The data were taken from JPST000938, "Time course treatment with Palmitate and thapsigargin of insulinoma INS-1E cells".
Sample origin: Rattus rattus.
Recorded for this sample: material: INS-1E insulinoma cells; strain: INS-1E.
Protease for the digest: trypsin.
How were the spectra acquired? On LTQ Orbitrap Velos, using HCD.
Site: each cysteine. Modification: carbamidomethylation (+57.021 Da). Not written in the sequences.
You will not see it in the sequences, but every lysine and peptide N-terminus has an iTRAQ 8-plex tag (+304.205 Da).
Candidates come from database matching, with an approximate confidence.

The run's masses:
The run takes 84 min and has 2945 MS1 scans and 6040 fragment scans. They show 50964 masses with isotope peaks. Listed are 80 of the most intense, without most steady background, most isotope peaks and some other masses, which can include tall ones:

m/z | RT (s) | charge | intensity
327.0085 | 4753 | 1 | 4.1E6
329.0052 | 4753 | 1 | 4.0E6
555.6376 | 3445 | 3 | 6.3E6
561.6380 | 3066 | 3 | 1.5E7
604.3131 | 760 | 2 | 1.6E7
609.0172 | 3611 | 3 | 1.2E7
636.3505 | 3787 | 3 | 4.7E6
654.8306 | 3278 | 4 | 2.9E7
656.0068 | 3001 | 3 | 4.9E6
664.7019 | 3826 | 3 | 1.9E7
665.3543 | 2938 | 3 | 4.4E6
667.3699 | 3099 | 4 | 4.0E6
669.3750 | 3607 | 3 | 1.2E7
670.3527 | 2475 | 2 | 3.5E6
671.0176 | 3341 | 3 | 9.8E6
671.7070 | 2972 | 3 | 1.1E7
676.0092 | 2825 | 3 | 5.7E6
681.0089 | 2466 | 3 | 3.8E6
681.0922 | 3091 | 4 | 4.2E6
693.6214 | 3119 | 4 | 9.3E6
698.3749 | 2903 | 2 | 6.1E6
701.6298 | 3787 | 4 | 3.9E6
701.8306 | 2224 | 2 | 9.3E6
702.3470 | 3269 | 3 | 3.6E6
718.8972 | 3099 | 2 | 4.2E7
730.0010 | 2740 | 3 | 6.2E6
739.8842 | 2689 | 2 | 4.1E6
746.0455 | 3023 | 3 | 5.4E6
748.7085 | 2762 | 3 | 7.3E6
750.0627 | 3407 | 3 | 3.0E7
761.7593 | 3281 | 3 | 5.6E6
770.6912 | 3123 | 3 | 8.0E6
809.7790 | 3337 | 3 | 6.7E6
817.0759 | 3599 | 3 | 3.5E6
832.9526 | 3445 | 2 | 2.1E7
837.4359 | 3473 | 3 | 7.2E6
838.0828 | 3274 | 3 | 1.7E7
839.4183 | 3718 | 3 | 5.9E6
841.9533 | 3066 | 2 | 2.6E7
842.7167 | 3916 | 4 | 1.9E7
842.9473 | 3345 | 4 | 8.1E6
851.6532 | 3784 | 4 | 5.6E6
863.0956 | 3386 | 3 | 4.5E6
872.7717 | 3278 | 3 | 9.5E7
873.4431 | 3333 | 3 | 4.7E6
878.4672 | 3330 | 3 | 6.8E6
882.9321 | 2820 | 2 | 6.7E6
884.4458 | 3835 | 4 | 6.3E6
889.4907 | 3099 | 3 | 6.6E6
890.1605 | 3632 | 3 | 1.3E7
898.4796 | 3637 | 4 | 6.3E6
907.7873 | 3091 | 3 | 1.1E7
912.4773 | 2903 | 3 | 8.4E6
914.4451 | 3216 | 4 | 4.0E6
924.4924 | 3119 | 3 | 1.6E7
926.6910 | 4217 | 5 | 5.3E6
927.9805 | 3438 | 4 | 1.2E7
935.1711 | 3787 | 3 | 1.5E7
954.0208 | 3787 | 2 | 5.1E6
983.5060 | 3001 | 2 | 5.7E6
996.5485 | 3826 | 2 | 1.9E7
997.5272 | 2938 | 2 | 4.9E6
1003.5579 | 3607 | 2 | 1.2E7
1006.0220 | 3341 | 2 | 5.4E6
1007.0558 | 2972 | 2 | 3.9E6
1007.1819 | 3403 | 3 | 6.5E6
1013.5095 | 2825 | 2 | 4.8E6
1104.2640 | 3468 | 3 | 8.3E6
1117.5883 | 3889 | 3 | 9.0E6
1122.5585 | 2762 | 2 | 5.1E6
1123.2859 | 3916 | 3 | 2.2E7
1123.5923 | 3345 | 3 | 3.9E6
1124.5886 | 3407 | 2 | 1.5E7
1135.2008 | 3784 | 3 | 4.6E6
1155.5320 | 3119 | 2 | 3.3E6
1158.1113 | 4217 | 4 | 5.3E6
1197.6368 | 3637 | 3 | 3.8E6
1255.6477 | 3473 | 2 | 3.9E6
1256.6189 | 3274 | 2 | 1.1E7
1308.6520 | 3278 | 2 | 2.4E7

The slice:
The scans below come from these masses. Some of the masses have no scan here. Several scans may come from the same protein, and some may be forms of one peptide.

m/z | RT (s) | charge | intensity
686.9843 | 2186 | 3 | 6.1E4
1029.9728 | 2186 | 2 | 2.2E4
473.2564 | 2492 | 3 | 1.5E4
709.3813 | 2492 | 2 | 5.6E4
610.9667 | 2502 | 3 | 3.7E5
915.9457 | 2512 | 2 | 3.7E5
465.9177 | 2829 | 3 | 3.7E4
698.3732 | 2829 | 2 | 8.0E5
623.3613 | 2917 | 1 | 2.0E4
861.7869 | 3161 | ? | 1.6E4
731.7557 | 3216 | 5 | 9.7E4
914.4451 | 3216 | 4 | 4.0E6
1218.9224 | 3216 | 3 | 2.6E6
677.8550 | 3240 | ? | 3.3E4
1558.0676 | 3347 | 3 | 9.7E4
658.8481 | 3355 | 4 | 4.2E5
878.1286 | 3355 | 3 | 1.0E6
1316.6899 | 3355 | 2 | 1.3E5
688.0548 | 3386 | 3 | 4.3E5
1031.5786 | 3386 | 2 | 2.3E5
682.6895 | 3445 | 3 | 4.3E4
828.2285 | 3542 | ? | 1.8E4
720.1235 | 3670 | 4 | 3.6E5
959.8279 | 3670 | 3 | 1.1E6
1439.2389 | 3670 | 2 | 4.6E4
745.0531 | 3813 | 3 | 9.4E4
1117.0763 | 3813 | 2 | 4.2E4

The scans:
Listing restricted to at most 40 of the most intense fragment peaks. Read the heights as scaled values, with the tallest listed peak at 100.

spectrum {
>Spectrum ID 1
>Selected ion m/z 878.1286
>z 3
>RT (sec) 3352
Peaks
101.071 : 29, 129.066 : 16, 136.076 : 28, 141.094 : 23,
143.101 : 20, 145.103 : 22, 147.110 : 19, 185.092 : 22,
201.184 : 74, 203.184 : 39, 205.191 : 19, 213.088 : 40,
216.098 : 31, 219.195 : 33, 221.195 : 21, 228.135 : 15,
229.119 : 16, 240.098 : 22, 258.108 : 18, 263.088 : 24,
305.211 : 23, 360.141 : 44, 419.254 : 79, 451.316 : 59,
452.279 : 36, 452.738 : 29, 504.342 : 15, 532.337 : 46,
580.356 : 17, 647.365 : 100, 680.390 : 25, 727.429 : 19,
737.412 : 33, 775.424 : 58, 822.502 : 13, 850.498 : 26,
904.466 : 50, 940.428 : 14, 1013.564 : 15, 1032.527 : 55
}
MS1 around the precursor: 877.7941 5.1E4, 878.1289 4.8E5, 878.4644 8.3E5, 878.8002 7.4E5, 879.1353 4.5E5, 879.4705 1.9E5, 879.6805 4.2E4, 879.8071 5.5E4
Assigned peaks:
mz,ion
647.365,b3
419.254,b1
451.316,y1
775.424,b4
1032.527,b6
904.466,b5
532.337,b2
101.071,immonium Q
305.211,intact tag
727.429,y3
580.356,y2
504.342,a2
Candidate: NLDQEQLSQVLDAM[Oxidation]FEK
Reliability: confident, 99%
From: cAMP-dependent protein kinase type II-alpha regulatory subunit (Prkar2a, P12368, Rattus norvegicus)
Apparently also in the isolation window: FLDGIYVSEKGTVQQPDE/3 at m/z 878.47, with y2 263.088, y3 360.141, b3 680.390, b4 737.412, b5 850.498, b6 1013.564

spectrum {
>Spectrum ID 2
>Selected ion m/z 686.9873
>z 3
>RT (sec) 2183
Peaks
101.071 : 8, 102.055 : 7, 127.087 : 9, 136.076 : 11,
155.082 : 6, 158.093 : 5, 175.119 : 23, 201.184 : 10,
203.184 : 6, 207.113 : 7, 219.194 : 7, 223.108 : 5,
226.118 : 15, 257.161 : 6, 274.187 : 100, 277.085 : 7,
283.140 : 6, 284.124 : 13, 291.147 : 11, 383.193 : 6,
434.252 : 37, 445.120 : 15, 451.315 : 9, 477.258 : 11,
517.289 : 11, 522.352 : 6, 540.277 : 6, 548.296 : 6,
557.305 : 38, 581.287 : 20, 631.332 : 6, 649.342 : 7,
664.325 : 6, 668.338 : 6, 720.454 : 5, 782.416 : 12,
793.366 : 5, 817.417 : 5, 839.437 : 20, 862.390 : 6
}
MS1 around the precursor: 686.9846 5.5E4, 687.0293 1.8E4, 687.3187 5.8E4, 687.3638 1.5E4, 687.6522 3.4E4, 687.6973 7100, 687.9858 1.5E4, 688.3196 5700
Assigned peaks:
mz,ion
274.187,y2
557.305,y5
434.252,b1
175.119,y1
581.287,b2
839.437,y8
226.118,internal PQ
284.124,internal EGP
782.416,y7
517.289,b2-CH4SO
127.087,internal GP-CO
101.071,immonium Q
102.055,immonium E
277.085,internal M[Oxidation]E
155.082,internal GP
283.140,internal GPQ
540.277,y5-NH3
257.161,y2-NH3
664.325,b3-CH4SO
668.338,y6-NH3
383.193,internal PADV
158.093,y1-NH3
793.366,b4-CH4SO
Candidate: EM[Oxidation]M[Oxidation]ESFEGPQPADVR
Reliability: confident, 99%
From: RNA-binding protein 5 (Rbm5, B2GV05, Rattus norvegicus)

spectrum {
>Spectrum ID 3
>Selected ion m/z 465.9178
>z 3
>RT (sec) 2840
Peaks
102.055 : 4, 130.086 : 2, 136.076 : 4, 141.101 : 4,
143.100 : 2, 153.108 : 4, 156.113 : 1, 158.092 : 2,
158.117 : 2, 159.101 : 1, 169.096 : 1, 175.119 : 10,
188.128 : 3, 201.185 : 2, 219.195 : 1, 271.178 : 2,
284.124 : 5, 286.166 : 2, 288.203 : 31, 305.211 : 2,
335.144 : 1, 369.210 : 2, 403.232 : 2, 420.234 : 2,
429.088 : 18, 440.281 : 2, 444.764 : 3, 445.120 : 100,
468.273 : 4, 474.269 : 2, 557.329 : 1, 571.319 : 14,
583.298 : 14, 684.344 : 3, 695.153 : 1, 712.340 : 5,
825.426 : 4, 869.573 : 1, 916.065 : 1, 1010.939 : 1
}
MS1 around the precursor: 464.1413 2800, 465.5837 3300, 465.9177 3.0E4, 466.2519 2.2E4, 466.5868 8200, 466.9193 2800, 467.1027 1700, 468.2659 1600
Assigned peaks:
mz,ion
288.203,y2
583.298,b2
571.319,y5
175.119,y1
284.124,internal PAD
712.340,b3
825.426,b4
136.076,immonium Y
468.273,b1
102.055,immonium E
684.344,a3
158.092,y1-NH3
305.211,intact tag
271.178,y2-NH3
403.232,y3
474.269,y4
286.166,y5²⁺
440.281,a1
Candidate: YDEIPADLR
Reliability: confident, 99%
From: Elongation factor G, mitochondrial (Gfm1, Q07803, Rattus norvegicus)

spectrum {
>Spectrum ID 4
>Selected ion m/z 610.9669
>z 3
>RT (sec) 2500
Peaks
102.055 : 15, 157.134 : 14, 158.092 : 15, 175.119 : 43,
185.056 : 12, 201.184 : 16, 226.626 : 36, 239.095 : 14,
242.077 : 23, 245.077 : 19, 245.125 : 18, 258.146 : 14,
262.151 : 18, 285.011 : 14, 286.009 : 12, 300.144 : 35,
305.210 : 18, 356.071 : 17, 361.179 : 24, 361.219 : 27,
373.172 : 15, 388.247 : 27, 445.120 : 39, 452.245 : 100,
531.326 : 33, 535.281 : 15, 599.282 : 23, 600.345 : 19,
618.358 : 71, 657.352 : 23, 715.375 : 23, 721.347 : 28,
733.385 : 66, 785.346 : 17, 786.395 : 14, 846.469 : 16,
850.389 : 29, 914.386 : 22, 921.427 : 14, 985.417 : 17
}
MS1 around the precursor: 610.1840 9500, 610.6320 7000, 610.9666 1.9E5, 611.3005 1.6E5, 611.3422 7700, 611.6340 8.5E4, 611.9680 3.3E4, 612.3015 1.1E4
Assigned peaks:
mz,ion
452.245,b1
618.358,y6
733.385,y7
175.119,y1
531.326,y5
850.389,b5-CH4SO
721.347,b4-CH4SO
361.219,y3
715.375,y7-H2O
599.282,b2
914.386,b5
245.077,internal DE
600.345,y6-H2O
262.151,y2
305.210,intact tag
245.125,y2-NH3
985.417,b6
785.346,b4
846.469,y8
535.281,b2-CH4SO
102.055,immonium E
158.092,y1-NH3
373.172,internal LDSG
258.146,internal SGL
921.427,b6-CH4SO
Candidate: M[Oxidation]M[Oxidation]ADEALDSGLVSR
Reliability: confident, 99%
From: Delta(3,5)-Delta(2,4)-dienoyl-CoA isomerase, mitochondrial (Ech1, Q62651, Rattus norvegicus)

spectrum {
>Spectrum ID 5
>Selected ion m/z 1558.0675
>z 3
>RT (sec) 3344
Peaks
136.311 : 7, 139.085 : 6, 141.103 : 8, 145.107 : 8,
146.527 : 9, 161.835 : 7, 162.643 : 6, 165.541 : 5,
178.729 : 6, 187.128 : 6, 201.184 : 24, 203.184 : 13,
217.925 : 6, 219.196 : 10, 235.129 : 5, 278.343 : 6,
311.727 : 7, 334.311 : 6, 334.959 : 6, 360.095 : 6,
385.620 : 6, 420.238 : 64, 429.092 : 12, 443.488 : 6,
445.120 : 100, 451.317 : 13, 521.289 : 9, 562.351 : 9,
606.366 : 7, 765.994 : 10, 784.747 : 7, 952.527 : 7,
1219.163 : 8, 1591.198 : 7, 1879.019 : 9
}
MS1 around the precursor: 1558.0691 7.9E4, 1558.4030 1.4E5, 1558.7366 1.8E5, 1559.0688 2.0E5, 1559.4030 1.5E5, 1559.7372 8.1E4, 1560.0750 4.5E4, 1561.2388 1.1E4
Assigned peaks: nothing assigned
Candidate: no peptide assigned

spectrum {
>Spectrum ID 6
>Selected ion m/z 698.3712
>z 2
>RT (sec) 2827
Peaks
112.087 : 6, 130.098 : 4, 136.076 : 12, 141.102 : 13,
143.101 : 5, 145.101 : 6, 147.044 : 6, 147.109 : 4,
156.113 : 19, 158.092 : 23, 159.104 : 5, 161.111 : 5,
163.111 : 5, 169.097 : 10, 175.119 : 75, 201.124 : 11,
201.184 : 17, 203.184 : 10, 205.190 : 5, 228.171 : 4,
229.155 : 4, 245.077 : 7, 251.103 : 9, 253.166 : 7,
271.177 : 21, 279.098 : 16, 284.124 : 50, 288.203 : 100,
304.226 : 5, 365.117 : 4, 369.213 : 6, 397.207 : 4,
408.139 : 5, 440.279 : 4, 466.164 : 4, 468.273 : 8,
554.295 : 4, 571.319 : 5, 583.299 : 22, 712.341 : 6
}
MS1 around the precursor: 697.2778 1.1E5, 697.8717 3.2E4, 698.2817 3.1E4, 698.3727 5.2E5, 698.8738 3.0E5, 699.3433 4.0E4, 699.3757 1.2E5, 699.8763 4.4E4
Same neutral mass as scan 3, at another charge and at about the same time. The peaks in common include that scan's b1, b2, b3, y1, y2 and y5.
Assigned peaks:
mz,ion
288.203,y2
175.119,y1
284.124,internal PAD
158.092,y1-NH3
583.299,b2
271.177,y2-NH3
141.102,internal PA-CO
136.076,immonium Y
169.097,internal PA
468.273,b1
245.077,internal DE
112.087,immonium R-NH3
712.341,b3
571.319,y5
397.207,internal IPAD
554.295,y5-NH3
440.279,a1
Candidate: YDEIPADLR
Reliability: confident, 99%
From: Elongation factor G, mitochondrial (Gfm1, Q07803, Rattus norvegicus)

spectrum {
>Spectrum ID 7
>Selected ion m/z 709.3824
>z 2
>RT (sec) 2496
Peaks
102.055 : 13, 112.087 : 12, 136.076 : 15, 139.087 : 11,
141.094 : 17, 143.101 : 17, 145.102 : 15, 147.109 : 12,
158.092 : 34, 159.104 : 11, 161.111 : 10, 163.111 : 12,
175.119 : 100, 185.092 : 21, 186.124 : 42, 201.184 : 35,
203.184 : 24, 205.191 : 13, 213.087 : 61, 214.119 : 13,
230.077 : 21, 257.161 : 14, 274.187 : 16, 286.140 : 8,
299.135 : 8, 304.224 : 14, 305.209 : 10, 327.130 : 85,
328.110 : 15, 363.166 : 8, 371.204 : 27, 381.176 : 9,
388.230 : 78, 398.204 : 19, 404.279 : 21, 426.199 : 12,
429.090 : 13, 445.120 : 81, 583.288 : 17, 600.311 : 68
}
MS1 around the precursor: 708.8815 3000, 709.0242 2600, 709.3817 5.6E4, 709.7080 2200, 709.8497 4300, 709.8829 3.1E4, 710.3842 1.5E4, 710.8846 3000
Assigned peaks:
mz,ion
175.119,y1
327.130,internal PDN
388.230,y3
600.311,y5
158.092,y1-NH3
371.204,y3-NH3
404.279,b1
583.288,y5-NH3
274.187,y2
328.110,internal DPD
257.161,y2-NH3
102.055,immonium E
426.199,internal PDNV
112.087,immonium R-NH3
305.209,intact tag
286.140,internal GLD
Candidate: VEGLDPDNVR
Reliability: confident, 99%
From: G-patch domain and KOW motifs-containing protein (Gpkow, G3V8Z3, Rattus norvegicus)

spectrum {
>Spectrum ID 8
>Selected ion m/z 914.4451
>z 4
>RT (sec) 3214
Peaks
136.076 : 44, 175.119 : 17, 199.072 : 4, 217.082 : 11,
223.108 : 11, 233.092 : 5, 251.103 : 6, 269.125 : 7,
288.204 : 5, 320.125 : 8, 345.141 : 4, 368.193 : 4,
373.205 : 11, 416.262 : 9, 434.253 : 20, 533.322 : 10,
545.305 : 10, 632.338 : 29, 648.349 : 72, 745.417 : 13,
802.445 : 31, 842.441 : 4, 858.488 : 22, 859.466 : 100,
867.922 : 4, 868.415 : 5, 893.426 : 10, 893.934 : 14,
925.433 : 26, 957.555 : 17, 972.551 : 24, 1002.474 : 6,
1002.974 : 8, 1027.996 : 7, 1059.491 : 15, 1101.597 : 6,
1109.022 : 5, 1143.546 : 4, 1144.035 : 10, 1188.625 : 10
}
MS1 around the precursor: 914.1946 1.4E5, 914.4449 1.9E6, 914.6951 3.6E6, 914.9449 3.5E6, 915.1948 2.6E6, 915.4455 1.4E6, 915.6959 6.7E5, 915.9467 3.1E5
Assigned peaks:
mz,ion
859.466,y8
648.349,b3
136.076,immonium Y
802.445,y7
632.338,y5
925.433,b13²⁺
972.551,y9
858.488,b5
434.253,b1
957.555,b6
175.119,y1
1059.491,b16²⁺
223.108,internal SY-CO
217.082,internal SE
545.305,y4
1144.035,b18-NH3²⁺
1188.625,y11
533.322,b2
416.262,y3
1002.974,b15²⁺ isotope
269.125,internal PGN
251.103,internal SY
1101.597,y10
1002.474,b15²⁺
868.415,b12²⁺ isotope
288.204,y2
1109.022,b17²⁺
233.092,internal SY-H2O
867.922,b12²⁺
368.193,internal PGNV
1143.546,b18-H2O²⁺
345.141,internal SEQ
199.072,internal SE-H2O
842.441,y8-NH3
Candidate: EVDPLVYNM[Oxidation]SHEDPGNVSYSEIGGLSEQIR
Reliability: confident, 99%
From: 26S proteasome regulatory subunit 10B (Psmc6, A6KDZ6, Rattus norvegicus)

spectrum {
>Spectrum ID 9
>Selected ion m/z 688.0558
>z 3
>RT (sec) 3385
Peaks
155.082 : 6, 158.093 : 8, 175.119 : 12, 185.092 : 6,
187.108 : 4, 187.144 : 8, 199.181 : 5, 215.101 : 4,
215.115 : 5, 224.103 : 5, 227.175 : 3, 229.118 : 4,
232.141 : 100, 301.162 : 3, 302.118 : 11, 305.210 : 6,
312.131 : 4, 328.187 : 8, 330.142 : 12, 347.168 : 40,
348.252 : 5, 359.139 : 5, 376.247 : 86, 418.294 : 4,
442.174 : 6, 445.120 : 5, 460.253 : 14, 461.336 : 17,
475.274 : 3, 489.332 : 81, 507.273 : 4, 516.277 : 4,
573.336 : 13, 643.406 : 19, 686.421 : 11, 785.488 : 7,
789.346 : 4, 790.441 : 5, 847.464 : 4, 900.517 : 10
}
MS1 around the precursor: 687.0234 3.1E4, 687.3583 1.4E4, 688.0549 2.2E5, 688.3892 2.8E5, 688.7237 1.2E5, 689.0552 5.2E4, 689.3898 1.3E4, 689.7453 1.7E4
Assigned peaks:
mz,ion
232.141,y2
376.247,b1
489.332,b2
347.168,y3
643.406,b4
461.336,a2
460.253,y4
573.336,y5
175.119,y1
330.142,y3-NH3
686.421,y6
302.118,internal PGM[Oxidation]
900.517,y8
158.093,y1-NH3
328.187,internal IDV
785.488,y7
155.082,internal PG
305.210,intact tag
215.115,y2-NH3
790.441,b5
348.252,a1
199.181,internal IL-CO
359.139,internal PGM[Oxidation]G
187.108,internal DV-CO
215.101,internal DV
847.464,b6
229.118,internal ID
227.175,internal IL
Candidate: ALPGM[Oxidation]GTTIDVILIN[Deamidated]GR
Reliability: fairly confident, 90%
Close rivals: ALP[Oxidation]GMGTTIDVILIN[Deamidated]GR (doubtful, 10%)
From: Eukaryotic translation initiation factor 5B (Eif5b, B2GUV7, Rattus norvegicus)

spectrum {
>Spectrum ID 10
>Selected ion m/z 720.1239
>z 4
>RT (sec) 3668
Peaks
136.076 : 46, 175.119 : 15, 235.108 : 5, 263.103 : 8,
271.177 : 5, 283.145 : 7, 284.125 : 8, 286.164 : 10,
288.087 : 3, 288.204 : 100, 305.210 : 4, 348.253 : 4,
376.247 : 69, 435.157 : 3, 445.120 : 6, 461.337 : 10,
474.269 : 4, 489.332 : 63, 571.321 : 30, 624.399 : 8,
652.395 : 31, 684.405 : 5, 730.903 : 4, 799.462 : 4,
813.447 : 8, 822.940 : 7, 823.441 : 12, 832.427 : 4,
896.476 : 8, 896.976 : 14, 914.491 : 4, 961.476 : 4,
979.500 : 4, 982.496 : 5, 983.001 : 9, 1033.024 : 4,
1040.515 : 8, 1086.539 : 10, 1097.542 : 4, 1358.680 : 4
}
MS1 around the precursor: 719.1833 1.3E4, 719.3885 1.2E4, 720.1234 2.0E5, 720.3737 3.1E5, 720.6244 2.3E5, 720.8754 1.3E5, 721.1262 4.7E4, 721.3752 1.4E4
Against scan 3, the neutral mass is about 1481.73 Da heavier. Recurring here: that scan's y1, y2, y4, y5 and y5²⁺.
Assigned peaks:
mz,ion
288.204,y2
376.247,b1
489.332,b2
136.076,immonium Y
652.395,b3
571.321,y5
175.119,y1
896.976,y15²⁺ isotope
823.441,y14²⁺ isotope
286.164,y5²⁺
461.337,a2
1086.539,b7
983.001,y17²⁺ isotope
896.476,y15²⁺
624.399,a3
284.125,internal PAD
263.103,internal FD
813.447,y7
822.940,y14²⁺
235.108,internal FD-CO
982.496,y17²⁺
684.405,y6
271.177,y2-NH3
474.269,y4
1097.542,b16²⁺
914.491,b5
305.210,intact tag
799.462,b4
348.253,a1
1033.024,b15²⁺
435.157,internal FDGD
288.087,internal DGD
Candidate: AIYFDGDFGQIVRYDEIPADLR
Reliability: confident, 99%
From: Elongation factor G, mitochondrial (Gfm1, Q07803, Rattus norvegicus)

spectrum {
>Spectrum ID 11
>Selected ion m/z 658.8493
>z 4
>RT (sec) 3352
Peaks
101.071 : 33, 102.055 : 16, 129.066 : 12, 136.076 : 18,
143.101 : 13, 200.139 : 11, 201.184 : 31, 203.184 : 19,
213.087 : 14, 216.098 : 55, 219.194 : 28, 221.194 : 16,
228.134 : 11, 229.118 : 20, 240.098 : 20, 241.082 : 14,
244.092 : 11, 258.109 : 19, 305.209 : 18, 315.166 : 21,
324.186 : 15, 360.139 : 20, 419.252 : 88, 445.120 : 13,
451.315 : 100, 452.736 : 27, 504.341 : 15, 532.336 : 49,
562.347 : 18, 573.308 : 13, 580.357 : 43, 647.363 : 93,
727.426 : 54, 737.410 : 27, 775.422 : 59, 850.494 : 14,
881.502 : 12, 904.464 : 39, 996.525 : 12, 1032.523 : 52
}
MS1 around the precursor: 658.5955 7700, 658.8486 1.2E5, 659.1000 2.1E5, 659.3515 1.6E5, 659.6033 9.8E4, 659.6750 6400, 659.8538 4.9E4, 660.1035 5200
Same neutral mass as scan 1, in a different charge state and at about the same time. The peaks in common include that scan's b2, b3, b4, b5, b6, y1, y2 and y3.
Assigned peaks:
mz,ion
451.315,y1
647.363,b3
419.252,b1
775.422,b4
216.098,internal SQ
727.426,y3
1032.523,b6
532.336,b2
580.357,y2
904.464,b5
101.071,immonium Q
315.166,internal SQV
240.098,internal QE-H2O
229.118,internal LD
258.109,internal QE
562.347,y2-H2O
305.209,intact tag
102.055,immonium E
504.341,a2
881.502,y5-CH4SO
996.525,y6-CH4SO
228.134,internal QV
200.139,internal QV-CO
244.092,internal DQ
Candidate: NLDQEQLSQVLDAM[Oxidation]FEK
Reliability: confident, 99%
From: cAMP-dependent protein kinase type II-alpha regulatory subunit (Prkar2a, P12368, Rattus norvegicus)

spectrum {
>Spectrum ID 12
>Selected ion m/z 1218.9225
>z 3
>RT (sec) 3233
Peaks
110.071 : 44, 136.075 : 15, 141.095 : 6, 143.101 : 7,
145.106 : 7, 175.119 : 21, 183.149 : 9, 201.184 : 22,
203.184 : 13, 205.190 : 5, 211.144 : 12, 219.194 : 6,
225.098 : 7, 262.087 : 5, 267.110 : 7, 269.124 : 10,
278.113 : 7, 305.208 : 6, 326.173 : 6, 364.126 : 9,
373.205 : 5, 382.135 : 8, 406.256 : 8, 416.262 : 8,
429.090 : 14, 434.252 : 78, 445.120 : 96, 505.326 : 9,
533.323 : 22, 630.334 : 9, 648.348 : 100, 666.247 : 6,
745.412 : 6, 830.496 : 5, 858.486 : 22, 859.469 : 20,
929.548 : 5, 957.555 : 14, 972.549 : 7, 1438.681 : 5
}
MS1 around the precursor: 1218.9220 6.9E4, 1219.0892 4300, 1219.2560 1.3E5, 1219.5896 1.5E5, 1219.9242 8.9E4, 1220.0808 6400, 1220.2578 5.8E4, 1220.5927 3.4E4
The same neutral mass as scan 8, in a different charge state and at about the same time. Recurring here: scan 8's b2, b3, b5, b6, y1, y3, y8 and y9.
Assigned peaks:
mz,ion
648.348,b3
434.252,b1
110.071,immonium H
533.323,b2
858.486,b5
175.119,y1
859.469,y8
136.075,immonium Y
957.555,b6
211.144,internal PL
269.124,internal PGN
630.334,b3-H2O
183.149,internal PL-CO
364.126,internal HED-H2O
505.326,a2
382.135,internal HED
406.256,a1
416.262,y3
225.098,internal SH
972.549,y9
267.110,internal HE
278.113,internal YN
326.173,internal DPL
745.412,b4
305.208,intact tag
262.087,internal NM[Oxidation]
373.205,y6²⁺
929.548,a6
830.496,a5
Candidate: EVDPLVYNM[Oxidation]SHEDPGNVSYSEIGGLSEQIR
Reliability: fairly confident, 90%
From: 26S proteasome regulatory subunit 10B (Psmc6, A6KDZ6, Rattus norvegicus)

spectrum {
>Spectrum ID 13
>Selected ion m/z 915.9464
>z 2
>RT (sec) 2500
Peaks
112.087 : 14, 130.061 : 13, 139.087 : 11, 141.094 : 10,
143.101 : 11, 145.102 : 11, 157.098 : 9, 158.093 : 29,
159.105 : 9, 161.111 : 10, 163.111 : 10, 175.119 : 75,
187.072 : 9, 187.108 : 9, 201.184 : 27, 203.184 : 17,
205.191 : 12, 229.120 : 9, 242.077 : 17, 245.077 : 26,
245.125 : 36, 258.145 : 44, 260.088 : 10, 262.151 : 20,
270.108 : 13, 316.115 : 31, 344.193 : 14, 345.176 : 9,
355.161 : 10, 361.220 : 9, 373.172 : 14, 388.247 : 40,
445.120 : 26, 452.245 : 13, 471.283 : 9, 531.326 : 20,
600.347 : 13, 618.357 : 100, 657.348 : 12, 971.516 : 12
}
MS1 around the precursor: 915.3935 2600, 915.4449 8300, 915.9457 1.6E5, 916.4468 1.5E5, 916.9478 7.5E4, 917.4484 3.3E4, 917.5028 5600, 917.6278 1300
The same neutral mass as scan 4, at another charge and at about the same time. Shared peaks include scan 4's b1, y1, y2, y3, y5 and y6.
Assigned peaks:
mz,ion
618.357,y6
175.119,y1
258.145,internal SGL
245.125,y2-NH3
316.115,internal ADE
158.093,y1-NH3
245.077,internal DE
262.151,y2
531.326,y5
242.077,internal DSG-H2O
373.172,internal LDSG
112.087,immonium R-NH3
344.193,y3-NH3
452.245,b1
600.347,y6-H2O
260.088,internal DSG
187.108,internal VS
229.120,internal LD
187.072,internal AD
361.220,y3
Candidate: M[Oxidation]M[Oxidation]ADEALDSGLVSR
Reliability: fairly confident, 90%
From: Delta(3,5)-Delta(2,4)-dienoyl-CoA isomerase, mitochondrial (Ech1, Q62651, Rattus norvegicus)

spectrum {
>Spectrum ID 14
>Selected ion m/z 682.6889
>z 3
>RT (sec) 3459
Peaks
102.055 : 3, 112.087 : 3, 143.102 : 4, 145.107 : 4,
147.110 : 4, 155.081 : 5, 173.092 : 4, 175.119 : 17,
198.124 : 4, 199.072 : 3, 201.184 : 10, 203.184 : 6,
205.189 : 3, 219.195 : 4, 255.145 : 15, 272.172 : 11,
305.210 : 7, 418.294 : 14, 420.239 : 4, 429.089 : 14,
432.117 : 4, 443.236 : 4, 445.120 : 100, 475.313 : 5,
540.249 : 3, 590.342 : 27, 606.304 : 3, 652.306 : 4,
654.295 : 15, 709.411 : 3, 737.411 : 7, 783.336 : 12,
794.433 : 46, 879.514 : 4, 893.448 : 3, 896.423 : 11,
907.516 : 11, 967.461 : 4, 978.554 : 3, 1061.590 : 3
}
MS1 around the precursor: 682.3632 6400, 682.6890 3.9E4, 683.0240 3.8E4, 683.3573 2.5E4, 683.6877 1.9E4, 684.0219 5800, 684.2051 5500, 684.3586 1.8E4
Assigned peaks:
mz,ion
794.433,b5
590.342,b3
175.119,y1
654.295,y6
255.145,y2-NH3
418.294,b1
783.336,y7
896.423,y8
272.172,y2
907.516,b6
737.411,b4
305.210,intact tag
475.313,b2
155.081,internal AT-H2O
879.514,a6
173.092,internal AT
967.461,y9
443.236,y4
102.055,immonium E
978.554,b7
540.249,y5
112.087,immonium R-NH3
1061.590,b8-H2O
709.411,a4
Candidate: IGDFGLATALEND[Dehydrated]GNPR
Reliability: fairly confident, 90%
From: Interferon-induced, double-stranded RNA-activated protein kinase (Eif2ak2, Q63184, Rattus norvegicus)

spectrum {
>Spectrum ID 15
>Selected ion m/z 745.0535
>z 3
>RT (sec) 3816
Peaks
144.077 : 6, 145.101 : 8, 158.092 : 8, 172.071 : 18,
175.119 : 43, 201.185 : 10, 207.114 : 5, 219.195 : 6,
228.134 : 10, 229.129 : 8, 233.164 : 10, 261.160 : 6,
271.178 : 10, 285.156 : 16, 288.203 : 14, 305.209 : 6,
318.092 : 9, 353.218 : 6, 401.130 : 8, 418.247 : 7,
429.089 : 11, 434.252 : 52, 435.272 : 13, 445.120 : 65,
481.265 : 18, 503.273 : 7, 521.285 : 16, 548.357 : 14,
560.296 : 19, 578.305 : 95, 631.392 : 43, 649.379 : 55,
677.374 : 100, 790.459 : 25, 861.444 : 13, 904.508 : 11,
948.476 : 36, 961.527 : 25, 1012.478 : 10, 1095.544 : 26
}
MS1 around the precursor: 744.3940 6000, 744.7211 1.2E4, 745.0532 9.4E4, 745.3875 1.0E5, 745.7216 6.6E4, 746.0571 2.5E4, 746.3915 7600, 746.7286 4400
Assigned peaks:
mz,ion
677.374,b4
578.305,b3
649.379,a4
434.252,b1
175.119,y1
631.392,y5-CH4SO
948.476,y8-CH4SO
1095.544,y9-CH4SO
961.527,b7
790.459,b5
560.296,b3-H2O
172.071,internal NG
521.285,b2
285.156,internal ING
288.203,y2
548.357,y4
435.272,y3
861.444,y7-CH4SO
904.508,b6
228.134,internal IN
271.178,y2-NH3
1012.478,y8
233.164,internal LF-CO
318.092,internal SDD
158.092,y1-NH3
503.273,b2-H2O
418.247,y3-NH3
305.209,intact tag
144.077,internal NG-CO
261.160,internal LF
Candidate: ESGVINGLFSDDM[Oxidation]LFLR
Reliability: confident, 99%
From: WD repeat domain 47 (Wdr47, G3V9M3, Rattus norvegicus)

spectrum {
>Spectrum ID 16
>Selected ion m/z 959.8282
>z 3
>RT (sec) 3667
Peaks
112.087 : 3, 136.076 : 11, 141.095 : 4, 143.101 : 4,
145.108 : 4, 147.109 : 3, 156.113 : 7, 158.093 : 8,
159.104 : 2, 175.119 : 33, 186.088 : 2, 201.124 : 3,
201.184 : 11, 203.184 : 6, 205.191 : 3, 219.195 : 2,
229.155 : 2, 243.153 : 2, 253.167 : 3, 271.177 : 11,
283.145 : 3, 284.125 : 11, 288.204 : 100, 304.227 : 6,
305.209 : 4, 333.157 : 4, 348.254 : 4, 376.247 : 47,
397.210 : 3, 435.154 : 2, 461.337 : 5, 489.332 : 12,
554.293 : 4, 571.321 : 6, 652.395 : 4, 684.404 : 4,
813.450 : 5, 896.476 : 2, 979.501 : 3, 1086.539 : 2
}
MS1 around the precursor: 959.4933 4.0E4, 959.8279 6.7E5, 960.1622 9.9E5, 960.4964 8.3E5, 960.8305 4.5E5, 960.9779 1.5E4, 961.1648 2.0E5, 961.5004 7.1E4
The same neutral mass as scan 10, in a different charge state and at about the same time. Recurring here: scan 10's b3, b7, y1, y2, y5, y6, y7 and y15²⁺.
Assigned peaks:
mz,ion
288.204,y2
376.247,b1
175.119,y1
489.332,b2
136.076,immonium Y
284.125,internal PAD
271.177,y2-NH3
158.093,y1-NH3
571.321,y5
813.450,y7
461.337,a2
684.404,y6
348.254,a1
652.395,b3
554.293,y5-NH3
305.209,intact tag
333.157,internal FGQ
112.087,immonium R-NH3
397.210,internal IPAD
435.154,internal FDGD
896.476,y15²⁺
1086.539,b7
186.088,internal GQ
Candidate: AIYFDGDFGQIVRYDEIPADLR
Reliability: fairly confident, 90%
From: Elongation factor G, mitochondrial (Gfm1, Q07803, Rattus norvegicus)

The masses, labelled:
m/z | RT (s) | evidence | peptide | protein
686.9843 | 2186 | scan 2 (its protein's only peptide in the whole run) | EM[Oxidation]M[Oxidation]ESFEGPQPADVR | Rbm5 (rests on one peptide)
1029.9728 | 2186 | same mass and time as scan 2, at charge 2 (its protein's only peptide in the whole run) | EM[Oxidation]M[Oxidation]ESFEGPQPADVR | Rbm5 (rests on one peptide)
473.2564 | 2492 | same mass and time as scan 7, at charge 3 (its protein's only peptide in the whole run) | VEGLDPDNVR | Gpkow (rests on one peptide)
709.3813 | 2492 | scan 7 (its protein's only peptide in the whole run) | VEGLDPDNVR | Gpkow (rests on one peptide)
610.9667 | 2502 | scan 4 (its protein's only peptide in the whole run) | M[Oxidation]M[Oxidation]ADEALDSGLVSR | Ech1 (rests on one peptide)
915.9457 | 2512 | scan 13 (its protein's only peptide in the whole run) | M[Oxidation]M[Oxidation]ADEALDSGLVSR | Ech1 (rests on one peptide)
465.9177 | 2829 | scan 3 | YDEIPADLR | Gfm1
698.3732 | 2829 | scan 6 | YDEIPADLR | Gfm1
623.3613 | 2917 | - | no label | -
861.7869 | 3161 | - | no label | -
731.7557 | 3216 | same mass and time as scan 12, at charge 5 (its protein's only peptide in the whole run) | EVDPLVYNM[Oxidation]SHEDPGNVSYSEIGGLSEQIR | Psmc6 (rests on one peptide)
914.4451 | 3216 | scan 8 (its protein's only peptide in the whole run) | EVDPLVYNM[Oxidation]SHEDPGNVSYSEIGGLSEQIR | Psmc6 (rests on one peptide)
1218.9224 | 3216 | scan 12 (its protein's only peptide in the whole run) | EVDPLVYNM[Oxidation]SHEDPGNVSYSEIGGLSEQIR | Psmc6 (rests on one peptide)
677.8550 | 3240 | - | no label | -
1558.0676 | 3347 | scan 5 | no label | -
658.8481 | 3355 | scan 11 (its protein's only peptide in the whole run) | NLDQEQLSQVLDAM[Oxidation]FEK | Prkar2a (rests on one peptide)
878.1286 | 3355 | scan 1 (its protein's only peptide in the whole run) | NLDQEQLSQVLDAM[Oxidation]FEK | Prkar2a (rests on one peptide)
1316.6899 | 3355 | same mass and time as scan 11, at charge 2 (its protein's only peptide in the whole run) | NLDQEQLSQVLDAM[Oxidation]FEK | Prkar2a (rests on one peptide)
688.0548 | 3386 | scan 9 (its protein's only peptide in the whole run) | ALPGM[Oxidation]GTTIDVILIN[Deamidated]GR (site uncertain) | Eif5b (rests on one peptide)
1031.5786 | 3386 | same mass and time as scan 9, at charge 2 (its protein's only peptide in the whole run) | ALPGM[Oxidation]GTTIDVILIN[Deamidated]GR (site uncertain) | Eif5b (rests on one peptide)
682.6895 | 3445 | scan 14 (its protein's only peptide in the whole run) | IGDFGLATALEND[Dehydrated]GNPR | Eif2ak2 (rests on one peptide)
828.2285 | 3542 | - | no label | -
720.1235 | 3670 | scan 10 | AIYFDGDFGQIVRYDEIPADLR | Gfm1
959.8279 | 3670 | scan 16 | AIYFDGDFGQIVRYDEIPADLR | Gfm1
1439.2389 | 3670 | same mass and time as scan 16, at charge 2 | AIYFDGDFGQIVRYDEIPADLR | Gfm1
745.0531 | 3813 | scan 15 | ESGVINGLFSDDM[Oxidation]LFLR | Wdr47
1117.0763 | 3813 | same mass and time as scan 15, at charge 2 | ESGVINGLFSDDM[Oxidation]LFLR | Wdr47

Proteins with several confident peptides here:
- Scans 3, 6, 10 and 16: 2 peptides of Elongation factor G, mitochondrial (Gfm1, Q07803, Rattus norvegicus). These scans cover residues 223-244 of its 751 residues.